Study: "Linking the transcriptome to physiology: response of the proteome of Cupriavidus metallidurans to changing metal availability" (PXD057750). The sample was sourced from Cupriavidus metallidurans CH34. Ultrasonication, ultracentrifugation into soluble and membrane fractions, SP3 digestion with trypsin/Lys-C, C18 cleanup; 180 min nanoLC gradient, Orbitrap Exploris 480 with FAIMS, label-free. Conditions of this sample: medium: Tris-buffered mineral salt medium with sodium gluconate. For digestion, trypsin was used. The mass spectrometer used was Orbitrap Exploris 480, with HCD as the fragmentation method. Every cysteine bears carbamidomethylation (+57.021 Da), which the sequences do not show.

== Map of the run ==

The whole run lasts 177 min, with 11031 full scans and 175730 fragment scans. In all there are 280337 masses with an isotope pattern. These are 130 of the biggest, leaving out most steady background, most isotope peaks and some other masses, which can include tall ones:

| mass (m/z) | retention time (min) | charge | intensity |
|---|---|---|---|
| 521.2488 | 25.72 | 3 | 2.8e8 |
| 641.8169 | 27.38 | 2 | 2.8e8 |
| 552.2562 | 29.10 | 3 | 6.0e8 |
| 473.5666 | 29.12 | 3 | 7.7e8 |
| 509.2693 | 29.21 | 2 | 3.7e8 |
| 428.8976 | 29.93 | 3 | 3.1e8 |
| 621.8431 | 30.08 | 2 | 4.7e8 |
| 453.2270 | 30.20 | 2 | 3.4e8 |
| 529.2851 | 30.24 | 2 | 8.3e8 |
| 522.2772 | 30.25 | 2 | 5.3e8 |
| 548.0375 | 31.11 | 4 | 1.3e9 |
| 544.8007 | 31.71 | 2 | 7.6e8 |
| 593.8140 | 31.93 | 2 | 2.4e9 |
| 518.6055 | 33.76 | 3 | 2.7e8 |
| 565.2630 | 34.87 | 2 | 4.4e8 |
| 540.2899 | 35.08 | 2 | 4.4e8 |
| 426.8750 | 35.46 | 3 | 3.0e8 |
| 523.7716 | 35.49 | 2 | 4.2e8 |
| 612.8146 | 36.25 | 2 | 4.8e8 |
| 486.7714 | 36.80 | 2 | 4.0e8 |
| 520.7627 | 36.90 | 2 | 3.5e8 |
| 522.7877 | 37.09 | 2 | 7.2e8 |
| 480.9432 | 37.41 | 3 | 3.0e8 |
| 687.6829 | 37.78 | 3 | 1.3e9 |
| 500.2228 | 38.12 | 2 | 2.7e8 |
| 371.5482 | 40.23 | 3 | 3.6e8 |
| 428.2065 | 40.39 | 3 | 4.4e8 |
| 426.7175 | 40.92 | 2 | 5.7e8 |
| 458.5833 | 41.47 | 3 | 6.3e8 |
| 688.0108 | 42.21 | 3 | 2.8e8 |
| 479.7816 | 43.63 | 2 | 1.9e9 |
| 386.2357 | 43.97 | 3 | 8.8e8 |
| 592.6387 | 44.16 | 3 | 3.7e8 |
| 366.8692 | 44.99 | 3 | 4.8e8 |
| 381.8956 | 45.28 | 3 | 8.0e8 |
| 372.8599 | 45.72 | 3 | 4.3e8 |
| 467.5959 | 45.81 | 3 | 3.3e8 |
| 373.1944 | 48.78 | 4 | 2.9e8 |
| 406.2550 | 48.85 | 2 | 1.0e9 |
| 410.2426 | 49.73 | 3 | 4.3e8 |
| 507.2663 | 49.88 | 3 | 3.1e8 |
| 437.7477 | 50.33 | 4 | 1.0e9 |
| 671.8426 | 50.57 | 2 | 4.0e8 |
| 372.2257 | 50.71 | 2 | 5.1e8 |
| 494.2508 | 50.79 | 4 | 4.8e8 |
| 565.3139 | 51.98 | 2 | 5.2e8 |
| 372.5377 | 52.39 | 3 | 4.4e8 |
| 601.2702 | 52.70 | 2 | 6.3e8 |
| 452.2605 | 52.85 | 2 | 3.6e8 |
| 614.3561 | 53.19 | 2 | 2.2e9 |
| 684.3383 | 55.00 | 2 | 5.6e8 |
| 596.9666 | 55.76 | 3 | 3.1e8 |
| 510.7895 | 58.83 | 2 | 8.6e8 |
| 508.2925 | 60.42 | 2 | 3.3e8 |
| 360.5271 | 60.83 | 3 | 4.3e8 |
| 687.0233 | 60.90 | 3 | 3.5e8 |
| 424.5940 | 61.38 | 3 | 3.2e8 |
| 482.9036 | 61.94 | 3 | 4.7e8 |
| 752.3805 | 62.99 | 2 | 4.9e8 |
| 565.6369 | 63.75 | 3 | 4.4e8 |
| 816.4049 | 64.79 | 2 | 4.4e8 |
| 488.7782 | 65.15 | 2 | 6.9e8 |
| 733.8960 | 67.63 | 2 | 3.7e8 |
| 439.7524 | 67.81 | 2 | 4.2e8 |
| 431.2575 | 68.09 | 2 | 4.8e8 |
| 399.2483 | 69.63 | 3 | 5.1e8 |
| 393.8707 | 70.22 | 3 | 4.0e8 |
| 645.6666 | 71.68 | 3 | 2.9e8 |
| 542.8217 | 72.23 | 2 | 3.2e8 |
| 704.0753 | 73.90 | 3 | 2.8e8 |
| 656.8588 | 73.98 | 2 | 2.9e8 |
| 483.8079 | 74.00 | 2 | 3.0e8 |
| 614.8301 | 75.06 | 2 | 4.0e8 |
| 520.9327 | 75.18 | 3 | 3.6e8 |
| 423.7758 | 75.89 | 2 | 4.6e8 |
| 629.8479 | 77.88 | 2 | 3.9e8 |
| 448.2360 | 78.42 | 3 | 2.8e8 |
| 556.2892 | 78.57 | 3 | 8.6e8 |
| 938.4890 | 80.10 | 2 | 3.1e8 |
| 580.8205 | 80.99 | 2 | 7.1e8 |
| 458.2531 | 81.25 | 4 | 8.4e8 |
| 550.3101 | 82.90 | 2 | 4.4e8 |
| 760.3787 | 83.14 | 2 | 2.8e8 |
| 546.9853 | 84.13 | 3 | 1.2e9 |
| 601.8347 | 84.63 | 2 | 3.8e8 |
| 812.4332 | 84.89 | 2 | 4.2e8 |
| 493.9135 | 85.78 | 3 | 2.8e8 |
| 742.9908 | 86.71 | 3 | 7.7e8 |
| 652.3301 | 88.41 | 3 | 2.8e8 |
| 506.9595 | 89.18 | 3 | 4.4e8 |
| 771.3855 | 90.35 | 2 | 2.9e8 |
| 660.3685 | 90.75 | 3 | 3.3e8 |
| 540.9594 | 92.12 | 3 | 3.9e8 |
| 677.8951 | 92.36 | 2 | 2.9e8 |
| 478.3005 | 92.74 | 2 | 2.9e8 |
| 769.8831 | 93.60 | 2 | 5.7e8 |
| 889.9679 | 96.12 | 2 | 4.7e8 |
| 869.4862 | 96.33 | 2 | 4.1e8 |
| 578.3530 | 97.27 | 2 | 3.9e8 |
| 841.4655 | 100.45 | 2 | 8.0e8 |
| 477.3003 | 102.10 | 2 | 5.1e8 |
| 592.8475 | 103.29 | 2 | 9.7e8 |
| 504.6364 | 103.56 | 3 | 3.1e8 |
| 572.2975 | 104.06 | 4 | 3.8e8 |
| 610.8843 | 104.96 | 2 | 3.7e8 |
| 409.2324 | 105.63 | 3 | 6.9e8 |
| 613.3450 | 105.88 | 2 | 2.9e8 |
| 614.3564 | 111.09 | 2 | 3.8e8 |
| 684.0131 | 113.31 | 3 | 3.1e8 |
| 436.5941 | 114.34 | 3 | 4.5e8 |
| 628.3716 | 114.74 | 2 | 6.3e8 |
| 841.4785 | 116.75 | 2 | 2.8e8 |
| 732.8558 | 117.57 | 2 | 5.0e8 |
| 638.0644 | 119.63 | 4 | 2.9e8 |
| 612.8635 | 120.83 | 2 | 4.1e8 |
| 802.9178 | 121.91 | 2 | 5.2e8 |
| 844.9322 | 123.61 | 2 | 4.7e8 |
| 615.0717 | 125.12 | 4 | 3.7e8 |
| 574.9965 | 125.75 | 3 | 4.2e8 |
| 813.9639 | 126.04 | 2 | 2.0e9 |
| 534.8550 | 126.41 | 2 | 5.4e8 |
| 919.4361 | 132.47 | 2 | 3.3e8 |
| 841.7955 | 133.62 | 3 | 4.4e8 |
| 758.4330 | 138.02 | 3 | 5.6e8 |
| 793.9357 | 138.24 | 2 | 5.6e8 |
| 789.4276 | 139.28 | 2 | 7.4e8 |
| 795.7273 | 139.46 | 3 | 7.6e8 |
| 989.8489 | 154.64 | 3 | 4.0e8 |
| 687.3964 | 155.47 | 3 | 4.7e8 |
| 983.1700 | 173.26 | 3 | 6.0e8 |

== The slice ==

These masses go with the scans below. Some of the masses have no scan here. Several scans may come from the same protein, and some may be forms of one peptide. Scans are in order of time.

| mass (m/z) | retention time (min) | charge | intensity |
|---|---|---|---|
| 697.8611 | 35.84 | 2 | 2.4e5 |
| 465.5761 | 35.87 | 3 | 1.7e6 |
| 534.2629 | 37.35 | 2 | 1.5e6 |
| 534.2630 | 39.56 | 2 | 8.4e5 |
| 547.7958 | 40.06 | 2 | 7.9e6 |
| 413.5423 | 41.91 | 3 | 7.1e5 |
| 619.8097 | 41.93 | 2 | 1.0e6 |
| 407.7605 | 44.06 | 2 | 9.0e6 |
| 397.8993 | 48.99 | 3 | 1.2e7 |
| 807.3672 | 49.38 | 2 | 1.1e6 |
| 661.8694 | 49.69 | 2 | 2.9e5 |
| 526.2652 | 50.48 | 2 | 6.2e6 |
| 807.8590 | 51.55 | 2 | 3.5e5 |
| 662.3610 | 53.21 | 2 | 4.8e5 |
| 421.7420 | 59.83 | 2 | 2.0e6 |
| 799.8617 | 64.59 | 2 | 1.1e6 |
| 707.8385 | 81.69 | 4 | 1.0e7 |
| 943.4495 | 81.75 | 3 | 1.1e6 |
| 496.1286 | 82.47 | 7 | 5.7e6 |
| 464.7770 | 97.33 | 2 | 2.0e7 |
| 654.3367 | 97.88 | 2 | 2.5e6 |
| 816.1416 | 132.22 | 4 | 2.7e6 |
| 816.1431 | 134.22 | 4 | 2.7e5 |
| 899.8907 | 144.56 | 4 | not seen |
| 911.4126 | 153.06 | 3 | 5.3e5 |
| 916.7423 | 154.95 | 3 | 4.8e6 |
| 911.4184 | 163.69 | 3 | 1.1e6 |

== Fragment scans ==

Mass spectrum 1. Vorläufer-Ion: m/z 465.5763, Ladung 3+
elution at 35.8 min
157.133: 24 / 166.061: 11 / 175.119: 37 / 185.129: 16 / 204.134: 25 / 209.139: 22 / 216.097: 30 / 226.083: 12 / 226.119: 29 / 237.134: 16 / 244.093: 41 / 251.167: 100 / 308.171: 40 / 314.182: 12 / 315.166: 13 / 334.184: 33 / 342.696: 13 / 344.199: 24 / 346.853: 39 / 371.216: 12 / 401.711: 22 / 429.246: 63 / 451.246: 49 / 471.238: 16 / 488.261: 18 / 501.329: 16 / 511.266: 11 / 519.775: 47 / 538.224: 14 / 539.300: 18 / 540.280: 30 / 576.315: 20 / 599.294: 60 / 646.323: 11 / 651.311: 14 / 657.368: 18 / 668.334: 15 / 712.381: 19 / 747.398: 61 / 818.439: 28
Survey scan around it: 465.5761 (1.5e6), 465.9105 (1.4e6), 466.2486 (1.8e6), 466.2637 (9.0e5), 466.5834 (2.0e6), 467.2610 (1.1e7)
Rank 1: NEIHVDADIGRR
P(correct): 0.99
Protein: Quinolinate synthase (nadA, Q1LJC9)
Annotation:
251.167,y4++
451.246,y8++
519.775,y9++
244.093,b2
346.853,y9+++
175.119,y1
216.097,a2
344.199,y6++
401.711,y7++
576.315,y10++
501.329,y4
226.083,b2-H2O
371.216,y3-NH3
511.266,y9-NH3++

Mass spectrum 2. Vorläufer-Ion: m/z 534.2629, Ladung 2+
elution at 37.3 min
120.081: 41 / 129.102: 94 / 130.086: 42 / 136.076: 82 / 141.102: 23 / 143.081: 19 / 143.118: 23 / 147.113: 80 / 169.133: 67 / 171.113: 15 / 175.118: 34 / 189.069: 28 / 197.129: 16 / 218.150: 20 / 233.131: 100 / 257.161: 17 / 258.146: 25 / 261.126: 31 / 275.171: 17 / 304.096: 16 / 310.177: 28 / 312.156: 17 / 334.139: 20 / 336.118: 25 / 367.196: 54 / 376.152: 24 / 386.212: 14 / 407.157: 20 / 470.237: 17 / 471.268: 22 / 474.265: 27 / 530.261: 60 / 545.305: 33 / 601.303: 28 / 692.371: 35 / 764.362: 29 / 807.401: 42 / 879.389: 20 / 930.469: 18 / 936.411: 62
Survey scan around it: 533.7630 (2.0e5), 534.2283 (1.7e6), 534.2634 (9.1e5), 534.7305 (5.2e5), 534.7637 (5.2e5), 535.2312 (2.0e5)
Rank 1: M[+15.9949]LDFAAQQK
P(correct): 0.99
Protein: Quinolinate synthase (nadA, Q1LJC9)
Annotation:
233.131,a2
129.102,y1-H2O
147.113,y1
807.401,y7
130.086,y1-NH3
120.081,imm. F
692.371,y6
545.305,y5
261.126,b2
474.265,y4
258.146,y2-NH3
376.152,b3
334.139,internal DFA
275.171,y2
257.161,y2-H2O
312.156,b3-CH4SO
197.129,b2-CH4SO
Probable co-eluting peptide: MGDYAYGYK [z=2] - b2 189.069, b3 304.096, y2 310.177, y3 367.196, y4 530.261, y6 764.362, y7 879.389, y8 936.411

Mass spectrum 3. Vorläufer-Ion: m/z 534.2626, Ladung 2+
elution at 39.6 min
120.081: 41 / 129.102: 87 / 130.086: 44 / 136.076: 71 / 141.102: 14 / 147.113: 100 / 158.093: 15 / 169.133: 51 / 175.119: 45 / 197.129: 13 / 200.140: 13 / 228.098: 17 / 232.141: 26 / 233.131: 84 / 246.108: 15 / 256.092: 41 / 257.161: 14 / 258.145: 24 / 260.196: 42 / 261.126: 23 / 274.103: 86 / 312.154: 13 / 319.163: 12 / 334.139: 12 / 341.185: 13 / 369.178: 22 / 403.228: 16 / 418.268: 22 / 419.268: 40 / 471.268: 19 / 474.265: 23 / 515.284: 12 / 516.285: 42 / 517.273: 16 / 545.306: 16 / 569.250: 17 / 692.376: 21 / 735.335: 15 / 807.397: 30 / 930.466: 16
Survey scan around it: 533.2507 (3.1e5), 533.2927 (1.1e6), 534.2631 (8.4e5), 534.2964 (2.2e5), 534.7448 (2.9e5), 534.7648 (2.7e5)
Same precursor as scan 2, but 2 min later. Shared peaks include that scan's b2, y1, y4, y5, y6 and y7.
Rank 1: M[+15.9949]LDFAAQQK
P(correct): 0.99
Protein: Quinolinate synthase (nadA, Q1LJC9)
Annotation:
147.113,y1
129.102,y1-H2O
233.131,a2
130.086,y1-NH3
120.081,imm. F
807.397,y7
258.145,y2-NH3
474.265,y4
261.126,b2
692.376,y6
545.306,y5
403.228,y3
257.161,y2-H2O
197.129,b2-CH4SO
312.154,b3-CH4SO
334.139,internal DFA

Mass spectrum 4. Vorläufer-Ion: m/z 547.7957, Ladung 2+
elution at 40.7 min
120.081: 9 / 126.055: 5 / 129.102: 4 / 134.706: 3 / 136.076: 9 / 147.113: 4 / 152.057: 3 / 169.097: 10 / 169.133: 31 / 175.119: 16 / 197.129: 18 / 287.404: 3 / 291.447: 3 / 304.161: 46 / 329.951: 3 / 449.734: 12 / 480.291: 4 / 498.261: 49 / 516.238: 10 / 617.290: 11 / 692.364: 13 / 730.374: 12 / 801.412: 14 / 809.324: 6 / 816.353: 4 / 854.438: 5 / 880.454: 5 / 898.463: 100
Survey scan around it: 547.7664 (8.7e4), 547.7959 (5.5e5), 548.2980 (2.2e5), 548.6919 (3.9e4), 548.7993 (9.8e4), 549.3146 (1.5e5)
Rank 1: VPPALTPDER
P(correct): 0.99
Protein: Quinolinate synthase (nadA, Q1LJC9)
Annotation:
898.463,y8
498.261,y9++
304.161,y2
169.133,a2
197.129,b2
175.119,y1
801.412,y7
730.374,y6
449.734,y8++
617.290,y5
516.238,y4
169.097,internal PA
880.454,y8-H2O

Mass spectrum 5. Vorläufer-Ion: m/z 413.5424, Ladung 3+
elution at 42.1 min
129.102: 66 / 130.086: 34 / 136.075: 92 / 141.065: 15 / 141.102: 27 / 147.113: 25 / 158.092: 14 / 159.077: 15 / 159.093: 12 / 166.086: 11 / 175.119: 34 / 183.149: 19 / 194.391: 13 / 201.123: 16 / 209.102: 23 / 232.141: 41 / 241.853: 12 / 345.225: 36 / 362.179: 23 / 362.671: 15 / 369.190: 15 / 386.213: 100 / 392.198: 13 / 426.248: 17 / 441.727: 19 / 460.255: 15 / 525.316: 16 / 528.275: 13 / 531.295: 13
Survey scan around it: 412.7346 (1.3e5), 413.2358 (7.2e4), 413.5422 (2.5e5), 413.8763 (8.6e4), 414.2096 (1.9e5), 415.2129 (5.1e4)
Compared with scan 1, this peptide measures about 156.10 Da lighter. The peaks in common include that scan's y1. Shifted by that mass, divided by the ion's charge: that scan's y4 to 345.225 (y3 here), y9++ to 441.727 (y8++ here).
Rank 1: NEIHVDADIGR
P(correct): 0.95
Protein: Quinolinate synthase (nadA, Q1LJC9)
Annotation:
232.141,y2
345.225,y3
175.119,y1
441.727,y8++
460.255,y4
158.092,y1-NH3
531.295,y5

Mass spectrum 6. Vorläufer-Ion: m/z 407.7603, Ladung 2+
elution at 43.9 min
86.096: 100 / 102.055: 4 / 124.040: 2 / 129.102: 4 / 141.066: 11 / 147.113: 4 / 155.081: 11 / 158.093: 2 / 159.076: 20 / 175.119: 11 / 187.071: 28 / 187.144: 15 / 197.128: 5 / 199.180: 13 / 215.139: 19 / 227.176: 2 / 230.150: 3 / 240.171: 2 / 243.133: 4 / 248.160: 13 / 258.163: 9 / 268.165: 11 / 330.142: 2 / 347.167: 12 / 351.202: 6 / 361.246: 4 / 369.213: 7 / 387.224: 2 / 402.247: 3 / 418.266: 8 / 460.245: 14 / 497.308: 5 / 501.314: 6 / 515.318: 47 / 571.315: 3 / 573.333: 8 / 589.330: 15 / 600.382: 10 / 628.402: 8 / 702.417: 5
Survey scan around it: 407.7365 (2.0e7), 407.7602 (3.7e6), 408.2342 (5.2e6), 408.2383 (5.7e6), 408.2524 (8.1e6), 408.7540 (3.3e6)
Rank 1: TLVVAGVR
P(correct): 0.80
Protein: Quinolinate synthase (nadA, Q1LJC9), if the peptide is right
Annotation:
86.096,imm. L/I
215.139,b2
187.144,a2
175.119,y1
600.382,y6
501.314,y5
197.128,b2-H2O
402.247,y4
158.093,y1-NH3

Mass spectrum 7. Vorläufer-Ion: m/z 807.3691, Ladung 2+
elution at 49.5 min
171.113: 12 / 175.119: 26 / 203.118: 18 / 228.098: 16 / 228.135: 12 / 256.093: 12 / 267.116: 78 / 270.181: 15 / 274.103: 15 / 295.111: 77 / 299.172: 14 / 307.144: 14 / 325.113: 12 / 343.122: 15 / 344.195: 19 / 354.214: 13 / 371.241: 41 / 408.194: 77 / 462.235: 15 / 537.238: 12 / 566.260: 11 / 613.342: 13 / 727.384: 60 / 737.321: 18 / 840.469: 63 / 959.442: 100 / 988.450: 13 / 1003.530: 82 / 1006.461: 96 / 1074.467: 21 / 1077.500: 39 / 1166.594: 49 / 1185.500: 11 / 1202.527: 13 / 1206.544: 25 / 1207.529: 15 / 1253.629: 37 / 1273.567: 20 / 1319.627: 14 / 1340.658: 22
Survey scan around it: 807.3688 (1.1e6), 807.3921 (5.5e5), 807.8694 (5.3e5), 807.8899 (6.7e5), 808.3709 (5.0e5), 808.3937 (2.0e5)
Rank 1: M[+15.9949]FIEAPTAGNSATCK
P(correct): 0.99
Protein: Quinolinate synthase (nadA, Q1LJC9)
Annotation:
1006.461,y10
267.116,a2
408.194,b3
295.111,b2
1077.500,y11
1206.544,b12
344.195,b3-CH4SO
737.321,y7
307.144,y2
1319.627,y13
988.450,y10-H2O
537.238,b4
566.260,y5
Probable co-eluting peptide: IGVAAQDPADVDAESR [z=2] - b2 171.113, y1 175.119, b3 270.181, y9 959.442, y10 1074.467, y11 1202.527, y12 1273.567

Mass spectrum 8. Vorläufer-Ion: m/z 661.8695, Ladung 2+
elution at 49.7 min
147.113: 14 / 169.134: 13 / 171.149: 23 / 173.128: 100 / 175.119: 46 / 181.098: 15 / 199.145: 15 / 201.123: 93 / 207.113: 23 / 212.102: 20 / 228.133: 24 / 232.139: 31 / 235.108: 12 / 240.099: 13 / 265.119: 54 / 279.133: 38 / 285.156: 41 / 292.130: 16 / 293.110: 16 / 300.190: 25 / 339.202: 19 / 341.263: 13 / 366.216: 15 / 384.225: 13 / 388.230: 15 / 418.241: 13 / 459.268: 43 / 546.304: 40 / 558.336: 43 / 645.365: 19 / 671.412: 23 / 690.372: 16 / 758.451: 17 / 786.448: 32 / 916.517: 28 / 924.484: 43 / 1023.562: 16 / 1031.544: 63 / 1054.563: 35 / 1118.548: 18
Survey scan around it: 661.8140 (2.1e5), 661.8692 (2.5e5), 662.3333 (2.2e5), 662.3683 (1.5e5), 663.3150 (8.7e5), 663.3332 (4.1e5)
Rank 1: TVVVYANTSAAVK
P(correct): 0.90
Protein: Quinolinate synthase (nadA, Q1LJC9)
Annotation:
173.128,a2
201.123,b2
924.484,y9
300.190,b3
690.372,y7
1023.562,y10
147.113,y1
Probable co-eluting peptide: GM[+15.9949]GGAM[+15.9949]DLVAGVGR [z=2] - y1 175.119, y2 232.139, y4 388.230, y5 459.268, y6 558.336, y8 786.448

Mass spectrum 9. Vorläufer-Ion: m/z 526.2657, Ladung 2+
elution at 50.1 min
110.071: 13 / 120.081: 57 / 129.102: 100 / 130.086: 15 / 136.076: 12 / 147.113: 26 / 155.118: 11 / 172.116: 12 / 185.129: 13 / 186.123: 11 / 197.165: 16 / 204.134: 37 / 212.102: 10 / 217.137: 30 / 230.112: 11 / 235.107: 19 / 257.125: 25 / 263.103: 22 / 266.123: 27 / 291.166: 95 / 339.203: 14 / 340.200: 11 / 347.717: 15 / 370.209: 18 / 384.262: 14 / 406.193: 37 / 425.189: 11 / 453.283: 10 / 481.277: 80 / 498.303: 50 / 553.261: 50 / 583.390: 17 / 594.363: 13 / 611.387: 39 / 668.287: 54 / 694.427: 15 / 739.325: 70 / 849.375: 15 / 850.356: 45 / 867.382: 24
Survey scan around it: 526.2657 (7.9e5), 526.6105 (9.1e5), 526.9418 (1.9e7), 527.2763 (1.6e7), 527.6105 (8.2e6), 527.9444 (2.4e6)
Rank 1: MLDFAAQQK
P(correct): 0.60
Next best: IAMFGPSGSGK (confidence 0.10)
Protein: Quinolinate synthase (nadA, Q1LJC9), if the peptide is right
Annotation (first sequence):
129.102,y1-H2O
120.081,imm. F
217.137,a2
147.113,y1
130.086,y1-NH3
Probable co-eluting peptide: KIAANLTQADFDSGK [z=3] - y2 204.134, y3 291.166, b4 384.262, y4 406.193, b5 498.303, y5 553.261, b6 611.387, y6 668.287, y7 739.325, y8 867.382

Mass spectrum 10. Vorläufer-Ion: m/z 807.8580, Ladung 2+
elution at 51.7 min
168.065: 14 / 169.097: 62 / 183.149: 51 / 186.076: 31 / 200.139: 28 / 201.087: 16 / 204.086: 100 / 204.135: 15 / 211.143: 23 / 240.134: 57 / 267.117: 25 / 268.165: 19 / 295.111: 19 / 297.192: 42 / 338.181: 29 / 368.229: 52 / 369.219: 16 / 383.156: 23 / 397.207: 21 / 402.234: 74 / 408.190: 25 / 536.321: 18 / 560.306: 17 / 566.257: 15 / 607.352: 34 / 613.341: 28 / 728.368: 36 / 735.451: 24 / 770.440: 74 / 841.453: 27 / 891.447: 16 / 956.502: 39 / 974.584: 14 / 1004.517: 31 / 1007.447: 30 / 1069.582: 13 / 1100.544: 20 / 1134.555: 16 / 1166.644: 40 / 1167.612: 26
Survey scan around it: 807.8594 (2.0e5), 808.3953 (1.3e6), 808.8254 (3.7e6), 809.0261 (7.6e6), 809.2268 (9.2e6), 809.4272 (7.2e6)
Rank 1: unknown

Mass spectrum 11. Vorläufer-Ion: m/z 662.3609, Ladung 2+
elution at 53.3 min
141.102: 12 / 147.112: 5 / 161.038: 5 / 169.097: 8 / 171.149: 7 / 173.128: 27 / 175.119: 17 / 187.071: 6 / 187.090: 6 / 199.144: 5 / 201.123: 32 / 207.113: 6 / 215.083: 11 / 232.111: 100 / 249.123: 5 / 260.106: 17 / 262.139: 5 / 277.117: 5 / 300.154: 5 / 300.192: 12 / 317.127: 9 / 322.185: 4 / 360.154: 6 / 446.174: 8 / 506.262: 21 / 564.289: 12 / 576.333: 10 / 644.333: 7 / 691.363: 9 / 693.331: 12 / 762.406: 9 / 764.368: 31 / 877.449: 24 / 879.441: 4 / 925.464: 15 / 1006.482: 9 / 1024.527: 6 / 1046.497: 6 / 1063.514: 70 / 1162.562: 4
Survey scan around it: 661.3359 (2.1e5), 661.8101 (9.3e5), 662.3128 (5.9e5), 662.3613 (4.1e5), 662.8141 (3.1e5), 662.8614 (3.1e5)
Against scan 8, the neutral mass is about 0.98 Da heavier. Recurring here: that scan's b2, b3 and y1. Shifted by that mass: that scan's y7 to 691.363, y9 to 925.464, y10 to 1024.527.
Rank 1: TVVVYAN[+0.9840]TSAAVK
P(correct): 0.98
Protein: Quinolinate synthase (nadA, Q1LJC9)
Annotation:
201.123,b2
173.128,a2
925.464,y9
300.192,b3
576.333,y6
691.363,y7
762.406,y8
1024.527,y10
147.112,y1

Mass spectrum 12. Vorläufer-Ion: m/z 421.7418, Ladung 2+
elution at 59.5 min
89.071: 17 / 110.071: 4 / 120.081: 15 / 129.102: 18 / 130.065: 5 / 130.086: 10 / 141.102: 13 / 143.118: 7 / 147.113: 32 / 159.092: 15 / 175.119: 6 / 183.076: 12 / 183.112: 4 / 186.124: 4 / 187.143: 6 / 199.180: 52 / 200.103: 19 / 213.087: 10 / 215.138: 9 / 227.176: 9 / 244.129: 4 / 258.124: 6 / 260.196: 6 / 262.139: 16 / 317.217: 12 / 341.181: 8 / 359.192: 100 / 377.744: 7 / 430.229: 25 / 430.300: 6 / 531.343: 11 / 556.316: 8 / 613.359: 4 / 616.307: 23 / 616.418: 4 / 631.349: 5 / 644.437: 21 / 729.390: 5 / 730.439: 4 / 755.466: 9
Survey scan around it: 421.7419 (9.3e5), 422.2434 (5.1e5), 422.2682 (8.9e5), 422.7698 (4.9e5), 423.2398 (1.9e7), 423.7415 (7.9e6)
Rank 1: ILWAPDK
P(correct): 0.99
Protein: Quinolinate synthase (nadA, Q1LJC9)
Annotation:
359.192,y3
199.180,a2
147.113,y1
430.229,y4
616.307,y5
129.102,y1-H2O
262.139,y2
159.092,imm. W
130.086,y1-NH3
213.087,internal PD
227.176,b2
341.181,y3-H2O
258.124,internal WA
729.390,y6
244.129,y2-H2O

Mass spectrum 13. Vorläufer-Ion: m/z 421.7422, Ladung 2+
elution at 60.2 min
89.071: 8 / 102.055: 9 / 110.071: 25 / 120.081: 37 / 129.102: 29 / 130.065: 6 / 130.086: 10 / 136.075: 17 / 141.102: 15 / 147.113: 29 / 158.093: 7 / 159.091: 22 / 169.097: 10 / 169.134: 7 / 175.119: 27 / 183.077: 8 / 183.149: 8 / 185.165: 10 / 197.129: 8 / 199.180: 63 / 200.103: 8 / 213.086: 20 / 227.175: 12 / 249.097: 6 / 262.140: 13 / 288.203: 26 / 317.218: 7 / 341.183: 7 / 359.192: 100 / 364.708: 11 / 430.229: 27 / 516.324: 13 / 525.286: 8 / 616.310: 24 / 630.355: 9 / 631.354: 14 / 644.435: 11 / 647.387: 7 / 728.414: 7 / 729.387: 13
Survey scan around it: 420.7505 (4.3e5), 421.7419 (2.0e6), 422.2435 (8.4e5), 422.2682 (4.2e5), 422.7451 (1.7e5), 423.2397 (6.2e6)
Same precursor as scan 12. Shared peaks include scan 12's b2, y1, y2, y3, y4, y5 and y6.
Rank 1: ILWAPDK
P(correct): 0.99
Protein: Quinolinate synthase (nadA, Q1LJC9)
Annotation:
359.192,y3
199.180,a2
147.113,y1
129.102,y1-H2O
430.229,y4
616.310,y5
159.091,imm. W
213.086,internal PD
141.102,internal AP-CO
262.140,y2
729.387,y6
227.175,b2
130.086,y1-NH3
169.097,internal AP
341.183,y3-H2O

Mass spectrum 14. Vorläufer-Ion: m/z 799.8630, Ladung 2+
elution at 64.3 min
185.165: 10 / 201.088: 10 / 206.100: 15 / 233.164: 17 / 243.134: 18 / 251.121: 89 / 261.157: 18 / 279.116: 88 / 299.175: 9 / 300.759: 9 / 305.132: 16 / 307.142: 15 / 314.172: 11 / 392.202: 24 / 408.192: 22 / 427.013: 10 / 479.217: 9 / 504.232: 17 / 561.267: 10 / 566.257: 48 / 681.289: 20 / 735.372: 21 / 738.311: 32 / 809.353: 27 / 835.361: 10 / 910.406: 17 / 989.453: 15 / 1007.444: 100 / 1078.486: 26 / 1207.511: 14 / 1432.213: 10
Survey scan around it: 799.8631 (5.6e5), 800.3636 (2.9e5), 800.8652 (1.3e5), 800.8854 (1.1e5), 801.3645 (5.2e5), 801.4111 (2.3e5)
Rank 1: MFIEAPTAGN[+0.9840]SATCK
P(correct): 0.98
Protein: Quinolinate synthase (nadA, Q1LJC9)
Annotation:
1007.444,y10
251.121,a2
279.116,b2
566.257,y5
738.311,y7
809.353,y8
1078.486,y11
392.202,b3
408.192,y3
681.289,y6
243.134,internal IE
910.406,y9
504.232,y10++
989.453,y10-H2O
307.142,y2
1207.511,y12
314.172,internal IEA
201.088,internal EA

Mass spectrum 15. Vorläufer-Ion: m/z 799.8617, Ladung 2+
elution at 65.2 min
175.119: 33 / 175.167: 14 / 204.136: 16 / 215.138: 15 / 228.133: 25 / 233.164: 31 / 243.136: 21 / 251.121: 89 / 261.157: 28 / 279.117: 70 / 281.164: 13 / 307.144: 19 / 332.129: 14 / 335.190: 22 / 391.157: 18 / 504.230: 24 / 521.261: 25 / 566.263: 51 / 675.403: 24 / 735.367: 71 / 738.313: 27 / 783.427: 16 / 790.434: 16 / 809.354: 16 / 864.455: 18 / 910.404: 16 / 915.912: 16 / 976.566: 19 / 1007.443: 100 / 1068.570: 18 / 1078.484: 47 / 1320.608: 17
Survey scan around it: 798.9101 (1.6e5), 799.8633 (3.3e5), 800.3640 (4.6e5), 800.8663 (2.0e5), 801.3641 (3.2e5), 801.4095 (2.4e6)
The same precursor as scan 14. Recurring here: scan 14's y2, y5, y7, y8, y9, y10, y10++ and y11.
Rank 1: MFIEAPTAGN[+0.9840]SATCK
P(correct): 0.98
Protein: Quinolinate synthase (nadA, Q1LJC9)
Annotation:
1007.443,y10
251.121,a2
279.117,b2
566.263,y5
1078.484,y11
738.313,y7
504.230,y10++
243.136,internal IE
307.144,y2
391.157,y3-NH3
1320.608,y13
910.404,y9
809.354,y8
215.138,internal IE-CO

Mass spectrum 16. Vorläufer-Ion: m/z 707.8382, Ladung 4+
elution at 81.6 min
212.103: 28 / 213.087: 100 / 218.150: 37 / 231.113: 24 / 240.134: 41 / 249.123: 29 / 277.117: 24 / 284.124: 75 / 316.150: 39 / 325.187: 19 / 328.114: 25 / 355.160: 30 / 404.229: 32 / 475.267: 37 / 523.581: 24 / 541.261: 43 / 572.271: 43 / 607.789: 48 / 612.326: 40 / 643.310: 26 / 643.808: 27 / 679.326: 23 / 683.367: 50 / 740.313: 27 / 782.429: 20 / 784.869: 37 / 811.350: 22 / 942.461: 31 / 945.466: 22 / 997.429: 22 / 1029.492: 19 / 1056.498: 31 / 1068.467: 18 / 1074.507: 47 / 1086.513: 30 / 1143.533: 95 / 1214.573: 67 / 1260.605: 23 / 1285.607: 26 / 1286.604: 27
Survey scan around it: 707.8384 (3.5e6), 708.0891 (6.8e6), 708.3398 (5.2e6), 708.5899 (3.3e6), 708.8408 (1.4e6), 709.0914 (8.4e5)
Rank 1: SVEFEKPNLTDPDAAAGGSCVAHAWAK
P(correct): 0.99
Protein: Quinolinate synthase (nadA, Q1LJC9)
Annotation:
213.087,internal DP
1143.533,y11
284.124,internal PDA
1214.573,y12
683.367,y6
607.789,y12++
572.271,y11++
541.261,internal PNLTD
612.326,y5
316.150,b3
218.150,y2
784.869,y16++
475.267,y4
404.229,y3
942.461,y8
1086.513,y10
355.160,internal PDAA
249.123,internal EF-CO
212.103,internal PN
1286.604,y13 iso1
643.808,y13++ iso1
1285.607,y13
643.310,y13++
328.114,internal DPD
523.581,y16+++
277.117,internal EF
1260.605,b11
782.429,y7
325.187,internal PNL
1029.492,y9

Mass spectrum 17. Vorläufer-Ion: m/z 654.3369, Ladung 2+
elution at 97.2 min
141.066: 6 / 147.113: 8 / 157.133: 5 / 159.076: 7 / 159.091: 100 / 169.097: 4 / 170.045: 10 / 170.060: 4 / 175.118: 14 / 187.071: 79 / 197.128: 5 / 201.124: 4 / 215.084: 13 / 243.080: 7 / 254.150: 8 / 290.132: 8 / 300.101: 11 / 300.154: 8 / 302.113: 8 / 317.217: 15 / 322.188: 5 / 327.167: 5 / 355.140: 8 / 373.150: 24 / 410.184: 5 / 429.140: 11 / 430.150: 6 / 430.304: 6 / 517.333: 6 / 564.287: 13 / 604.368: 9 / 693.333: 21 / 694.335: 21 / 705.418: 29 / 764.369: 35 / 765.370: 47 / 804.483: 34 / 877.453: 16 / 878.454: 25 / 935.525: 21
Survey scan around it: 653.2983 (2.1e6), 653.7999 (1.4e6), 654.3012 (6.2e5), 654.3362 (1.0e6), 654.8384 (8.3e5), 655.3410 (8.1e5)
Rank 1: ADWMVTSSIGLK
P(correct): 0.99
Protein: Quinolinate synthase (nadA, Q1LJC9)
Annotation:
159.091,imm. W
187.071,b2
804.483,y8
705.418,y7
373.150,b3
935.525,y9
317.217,y3
604.368,y6
355.140,b3-H2O
302.113,internal DW
147.113,y1
159.076,a2
517.333,y5
430.304,y4
201.124,internal VT

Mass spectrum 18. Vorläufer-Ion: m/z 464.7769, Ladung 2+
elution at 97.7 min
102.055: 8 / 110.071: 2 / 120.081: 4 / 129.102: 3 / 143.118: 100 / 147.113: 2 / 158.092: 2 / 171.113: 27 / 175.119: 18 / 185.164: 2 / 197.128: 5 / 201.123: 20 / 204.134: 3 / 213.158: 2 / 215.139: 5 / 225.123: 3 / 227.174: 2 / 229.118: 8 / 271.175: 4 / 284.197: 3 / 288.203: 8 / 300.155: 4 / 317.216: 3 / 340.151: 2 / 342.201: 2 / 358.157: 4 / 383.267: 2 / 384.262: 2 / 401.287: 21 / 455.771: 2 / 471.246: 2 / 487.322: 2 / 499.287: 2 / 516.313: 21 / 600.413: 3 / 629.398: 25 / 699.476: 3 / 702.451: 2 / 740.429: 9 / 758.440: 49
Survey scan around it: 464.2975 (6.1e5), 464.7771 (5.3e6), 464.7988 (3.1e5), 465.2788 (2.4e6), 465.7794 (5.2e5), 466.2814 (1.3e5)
Rank 1: GIELDLLR
P(correct): 0.99
Protein: Quinolinate synthase (nadA, Q1LJC9)
Annotation:
143.118,a2
758.440,y6
171.113,b2
629.398,y5
516.313,y4
401.287,y3
201.123,internal LD-CO
175.119,y1
740.429,y6-H2O
102.055,imm. E
229.118,internal LD
288.203,y2
271.175,y2-NH3
300.155,b3
342.201,internal LDL
158.092,y1-NH3
471.246,internal IELD
227.174,internal LL
384.262,y3-NH3
455.771,prec-H2O++
499.287,y4-NH3

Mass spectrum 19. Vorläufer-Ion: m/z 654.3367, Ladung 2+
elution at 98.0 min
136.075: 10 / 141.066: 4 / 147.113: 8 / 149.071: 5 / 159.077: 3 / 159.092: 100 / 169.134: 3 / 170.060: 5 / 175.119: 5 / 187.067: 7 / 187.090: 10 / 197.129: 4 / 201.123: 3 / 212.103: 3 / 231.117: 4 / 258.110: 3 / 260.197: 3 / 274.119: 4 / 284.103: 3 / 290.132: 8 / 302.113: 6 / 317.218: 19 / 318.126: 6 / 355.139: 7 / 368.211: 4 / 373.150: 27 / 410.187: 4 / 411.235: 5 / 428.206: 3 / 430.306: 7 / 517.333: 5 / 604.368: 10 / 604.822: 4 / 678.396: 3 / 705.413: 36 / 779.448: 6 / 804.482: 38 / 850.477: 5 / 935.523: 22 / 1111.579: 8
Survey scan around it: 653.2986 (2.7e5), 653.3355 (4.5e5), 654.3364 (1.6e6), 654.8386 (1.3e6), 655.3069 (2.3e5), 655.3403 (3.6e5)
Same precursor as scan 17. Shared peaks include that scan's y1, y3, y4, y5, y6, y7, y8 and y9.
Rank 1: ADWMVTSSIGLK
P(correct): 0.99
Protein: Quinolinate synthase (nadA, Q1LJC9)
Annotation:
159.092,imm. W
804.482,y8
705.413,y7
373.150,b3
935.523,y9
317.218,y3
604.368,y6
290.132,internal WM-CO
147.113,y1
355.139,b3-H2O
430.306,y4
302.113,internal DW
318.126,internal WM
517.333,y5
274.119,internal DW-CO
231.117,internal MV
260.197,y2
159.077,a2
201.123,internal VT

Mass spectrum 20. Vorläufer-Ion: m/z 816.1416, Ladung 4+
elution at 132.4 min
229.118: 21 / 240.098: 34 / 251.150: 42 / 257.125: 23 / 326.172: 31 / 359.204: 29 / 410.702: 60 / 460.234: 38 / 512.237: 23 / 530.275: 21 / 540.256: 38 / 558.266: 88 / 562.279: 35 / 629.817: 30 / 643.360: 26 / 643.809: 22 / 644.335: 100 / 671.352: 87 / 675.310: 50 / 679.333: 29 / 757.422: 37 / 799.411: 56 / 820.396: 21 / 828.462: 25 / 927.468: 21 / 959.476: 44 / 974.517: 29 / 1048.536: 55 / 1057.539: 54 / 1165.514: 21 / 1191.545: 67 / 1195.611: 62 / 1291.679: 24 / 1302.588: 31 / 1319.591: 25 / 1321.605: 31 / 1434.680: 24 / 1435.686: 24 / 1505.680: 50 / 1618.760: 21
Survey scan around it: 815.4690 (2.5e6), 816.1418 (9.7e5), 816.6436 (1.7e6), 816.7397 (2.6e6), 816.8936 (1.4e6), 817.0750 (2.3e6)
Rank 1: HLGSYIQQQTGADMLLWQGSCLVHDEFK
P(correct): 0.90
Protein: Quinolinate synthase (nadA, Q1LJC9)
Annotation:
558.266,b5
671.352,b6
1191.545,y10
799.411,b7
675.310,y5
1505.680,y12
251.150,b2
540.256,y13+++
1302.588,y11-NH3
643.360,a6
1319.591,y11
927.468,b8
1618.760,y13
530.275,a5

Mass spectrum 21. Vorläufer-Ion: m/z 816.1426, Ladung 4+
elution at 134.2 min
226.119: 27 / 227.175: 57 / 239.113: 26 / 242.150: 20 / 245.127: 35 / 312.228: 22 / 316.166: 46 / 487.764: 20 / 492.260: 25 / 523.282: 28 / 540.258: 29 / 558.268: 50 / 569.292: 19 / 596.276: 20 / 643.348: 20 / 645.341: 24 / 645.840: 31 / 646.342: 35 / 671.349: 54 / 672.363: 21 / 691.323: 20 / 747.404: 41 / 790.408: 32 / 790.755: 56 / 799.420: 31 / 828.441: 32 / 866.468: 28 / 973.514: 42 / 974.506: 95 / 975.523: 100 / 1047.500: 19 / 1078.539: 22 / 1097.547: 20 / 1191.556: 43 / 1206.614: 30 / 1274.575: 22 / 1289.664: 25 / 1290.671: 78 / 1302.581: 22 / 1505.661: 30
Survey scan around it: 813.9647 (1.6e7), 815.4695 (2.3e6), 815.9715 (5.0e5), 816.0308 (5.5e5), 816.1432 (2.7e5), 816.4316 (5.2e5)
The same precursor as scan 20, but 2 min later. Recurring here: scan 20's b5, b6, b7, y10, y12 and y13+++.
Rank 1: HLGSYIQQQTGADMLLWQGSCLVHDEFK
P(correct): 0.90
Protein: Quinolinate synthase (nadA, Q1LJC9)
Annotation:
671.349,b6
558.268,b5
1191.556,y10
799.420,b7
1505.661,y12
540.258,y13+++
1302.581,y11-NH3
691.323,b13-H2O++
596.276,y10++
1047.500,y8

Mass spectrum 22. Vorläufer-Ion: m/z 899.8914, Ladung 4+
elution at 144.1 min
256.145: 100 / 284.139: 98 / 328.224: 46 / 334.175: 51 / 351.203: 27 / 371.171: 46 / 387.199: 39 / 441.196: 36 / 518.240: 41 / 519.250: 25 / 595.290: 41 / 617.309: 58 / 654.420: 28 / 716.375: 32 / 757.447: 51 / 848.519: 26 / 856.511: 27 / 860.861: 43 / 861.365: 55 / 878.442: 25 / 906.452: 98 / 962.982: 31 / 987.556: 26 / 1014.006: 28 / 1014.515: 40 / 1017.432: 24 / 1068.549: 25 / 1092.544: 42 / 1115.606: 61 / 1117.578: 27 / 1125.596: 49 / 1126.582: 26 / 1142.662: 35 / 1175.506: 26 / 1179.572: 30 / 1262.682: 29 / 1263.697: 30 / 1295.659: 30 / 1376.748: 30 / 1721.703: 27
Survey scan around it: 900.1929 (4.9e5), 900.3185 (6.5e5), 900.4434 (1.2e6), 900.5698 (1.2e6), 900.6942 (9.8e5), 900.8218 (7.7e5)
Rank 1: TILMPDLDATCSLDLGCPADDFSAFCDAHPDR
P(correct): 0.60
Protein: Quinolinate synthase (nadA, Q1LJC9), if the peptide is right
Annotation:
861.365,y15++ iso1
328.224,b3
860.861,y15++
595.290,y5
387.199,y3
1175.506,y10
1017.432,y8

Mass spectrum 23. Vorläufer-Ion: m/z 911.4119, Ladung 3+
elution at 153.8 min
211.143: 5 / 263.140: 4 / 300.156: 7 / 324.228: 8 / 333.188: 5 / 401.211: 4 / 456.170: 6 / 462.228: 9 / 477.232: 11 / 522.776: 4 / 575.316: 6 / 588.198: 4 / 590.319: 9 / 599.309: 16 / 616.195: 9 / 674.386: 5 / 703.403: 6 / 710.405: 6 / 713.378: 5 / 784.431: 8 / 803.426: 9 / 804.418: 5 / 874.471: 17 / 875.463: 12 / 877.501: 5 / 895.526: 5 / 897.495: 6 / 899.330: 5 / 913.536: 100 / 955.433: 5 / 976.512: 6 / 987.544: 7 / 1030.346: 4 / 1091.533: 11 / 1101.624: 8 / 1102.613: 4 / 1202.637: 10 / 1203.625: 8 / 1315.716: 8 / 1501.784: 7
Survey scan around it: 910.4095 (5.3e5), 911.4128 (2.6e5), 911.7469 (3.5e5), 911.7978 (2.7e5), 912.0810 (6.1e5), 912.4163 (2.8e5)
Rank 1: SCAHCPWMAMNALTNLAEVLETGR
P(correct): 0.90
Protein: Quinolinate synthase (nadA, Q1LJC9)
Annotation:
874.471,y8
1202.637,y11
803.426,y7
462.228,y4
616.195,b5
1315.716,y12
300.156,internal AEV
987.544,y9
575.316,y5
456.170,b4
674.386,y6
333.188,y3
899.330,b7
588.198,a5

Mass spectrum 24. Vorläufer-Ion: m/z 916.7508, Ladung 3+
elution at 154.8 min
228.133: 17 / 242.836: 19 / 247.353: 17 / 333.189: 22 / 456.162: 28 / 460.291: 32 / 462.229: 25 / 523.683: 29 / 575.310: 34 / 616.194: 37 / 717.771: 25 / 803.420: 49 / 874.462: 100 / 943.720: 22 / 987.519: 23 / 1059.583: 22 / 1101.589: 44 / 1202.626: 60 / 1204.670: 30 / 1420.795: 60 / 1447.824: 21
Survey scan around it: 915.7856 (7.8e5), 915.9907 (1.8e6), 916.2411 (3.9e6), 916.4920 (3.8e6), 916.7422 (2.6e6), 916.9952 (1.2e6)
Relative to scan 23, the neutral mass is about 16.02 Da heavier. The peaks in common include that scan's b4, b5, y3, y4, y5, y7, y8 and y11.
Rank 1: SCAHCPWM[+15.9949]AMNALTNLAEVLETGR
P(correct): 0.75
Next best: SCAHCPWMAM[+15.9949]NALTNLAEVLETGR (confidence 0.15)
Protein: Quinolinate synthase (nadA, Q1LJC9)
Annotation (first sequence):
874.462,y8
1202.626,y11
803.420,y7
1101.589,y10
616.194,b5
575.310,y5
523.683,b8++
456.162,b4
462.229,y4
333.189,y3
228.133,internal NL

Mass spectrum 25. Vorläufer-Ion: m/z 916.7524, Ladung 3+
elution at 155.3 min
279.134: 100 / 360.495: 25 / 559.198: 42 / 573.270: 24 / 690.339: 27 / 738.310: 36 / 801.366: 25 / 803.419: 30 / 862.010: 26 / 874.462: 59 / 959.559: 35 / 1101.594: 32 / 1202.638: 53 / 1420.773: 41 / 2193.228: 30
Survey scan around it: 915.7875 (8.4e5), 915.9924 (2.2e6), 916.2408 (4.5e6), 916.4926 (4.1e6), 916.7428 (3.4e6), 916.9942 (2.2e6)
Rank 1: SCAHCPWM[+15.9949]AMNALTNLAEVLETGR
P(correct): 0.35
Next best: SCAHCPWMAM[+15.9949]NALTNLAEVLETGR (confidence 0.25)
Protein: Quinolinate synthase (nadA, Q1LJC9), if the peptide is right
Annotation (first sequence):
874.462,y8
1202.638,y11
559.198,b9++
1101.594,y10
803.419,y7

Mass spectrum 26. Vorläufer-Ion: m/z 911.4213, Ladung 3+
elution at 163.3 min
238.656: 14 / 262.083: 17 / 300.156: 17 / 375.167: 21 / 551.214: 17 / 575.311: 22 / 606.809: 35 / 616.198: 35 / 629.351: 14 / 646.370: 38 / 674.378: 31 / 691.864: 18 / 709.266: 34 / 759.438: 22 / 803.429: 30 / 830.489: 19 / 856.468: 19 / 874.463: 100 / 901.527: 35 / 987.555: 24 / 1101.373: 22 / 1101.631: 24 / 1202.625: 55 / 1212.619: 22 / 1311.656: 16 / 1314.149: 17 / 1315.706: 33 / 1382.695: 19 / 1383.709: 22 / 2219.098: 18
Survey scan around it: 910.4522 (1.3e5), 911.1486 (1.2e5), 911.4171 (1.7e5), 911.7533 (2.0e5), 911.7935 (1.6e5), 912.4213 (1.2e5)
The same precursor as scan 23, but 10 min later. Shared peaks include scan 23's b5, y5, y6, y7, y8, y9, y11 and y12.
Rank 1: SCAHCPWMAMNALTNLAEVLETGR
P(correct): 0.90
Protein: Quinolinate synthase (nadA, Q1LJC9)
Annotation:
874.463,y8
1202.625,y11
616.198,b5
709.266,b12++
1315.706,y12
674.378,y6
803.429,y7
987.555,y9
575.311,y5
856.468,y8-H2O
551.214,b9++
300.156,internal AEV

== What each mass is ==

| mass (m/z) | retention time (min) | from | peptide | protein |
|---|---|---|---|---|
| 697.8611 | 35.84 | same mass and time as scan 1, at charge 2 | NEIHVDADIGRR | nadA |
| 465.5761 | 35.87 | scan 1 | NEIHVDADIGRR | nadA |
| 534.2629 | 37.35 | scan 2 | M[+15.9949]LDFAAQQK | nadA |
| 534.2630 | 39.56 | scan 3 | M[+15.9949]LDFAAQQK | nadA |
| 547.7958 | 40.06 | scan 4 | VPPALTPDER | nadA |
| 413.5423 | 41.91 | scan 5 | NEIHVDADIGR | nadA |
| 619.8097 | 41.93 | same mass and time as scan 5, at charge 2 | NEIHVDADIGR | nadA |
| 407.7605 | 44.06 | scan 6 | TLVVAGVR (uncertain) | nadA, if the peptide is right |
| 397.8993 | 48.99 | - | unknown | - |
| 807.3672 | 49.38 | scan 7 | M[+15.9949]FIEAPTAGNSATCK | nadA |
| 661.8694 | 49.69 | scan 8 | TVVVYANTSAAVK | nadA |
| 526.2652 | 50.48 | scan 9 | MLDFAAQQK (uncertain) | nadA, if the peptide is right |
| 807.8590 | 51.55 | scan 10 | unknown | - |
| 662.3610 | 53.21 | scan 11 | TVVVYAN[+0.9840]TSAAVK | nadA |
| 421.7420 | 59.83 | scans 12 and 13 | ILWAPDK | nadA |
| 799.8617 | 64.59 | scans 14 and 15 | MFIEAPTAGN[+0.9840]SATCK | nadA |
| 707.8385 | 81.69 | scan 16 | SVEFEKPNLTDPDAAAGGSCVAHAWAK | nadA |
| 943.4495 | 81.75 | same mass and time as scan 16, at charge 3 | SVEFEKPNLTDPDAAAGGSCVAHAWAK | nadA |
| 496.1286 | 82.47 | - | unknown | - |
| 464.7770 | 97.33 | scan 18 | GIELDLLR | nadA |
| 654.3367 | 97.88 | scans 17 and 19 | ADWMVTSSIGLK | nadA |
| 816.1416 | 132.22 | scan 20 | HLGSYIQQQTGADMLLWQGSCLVHDEFK | nadA |
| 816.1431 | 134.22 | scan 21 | HLGSYIQQQTGADMLLWQGSCLVHDEFK | nadA |
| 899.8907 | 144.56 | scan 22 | TILMPDLDATCSLDLGCPADDFSAFCDAHPDR (uncertain) | nadA, if the peptide is right |
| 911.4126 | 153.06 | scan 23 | SCAHCPWMAMNALTNLAEVLETGR | nadA |
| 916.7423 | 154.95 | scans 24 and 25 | SCAHCPWM[+15.9949]AMNALTNLAEVLETGR (site uncertain) | nadA |
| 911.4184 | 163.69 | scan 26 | SCAHCPWMAMNALTNLAEVLETGR | nadA |

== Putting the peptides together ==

- Scans 1, 2, 3, 4, 5, 7, 8, 11, 12, 13, 14, 15, 16, 17, 18, 19, 20, 21, 23, 24 and 26: 12 peptides of Quinolinate synthase (nadA, Q1LJC9). These scans cover residues 8-44, 153-165, 168-179, 191-233, 296-346 and 354-362 of its 384 residues. Scans 6, 9, 22 and 25 may belong here too.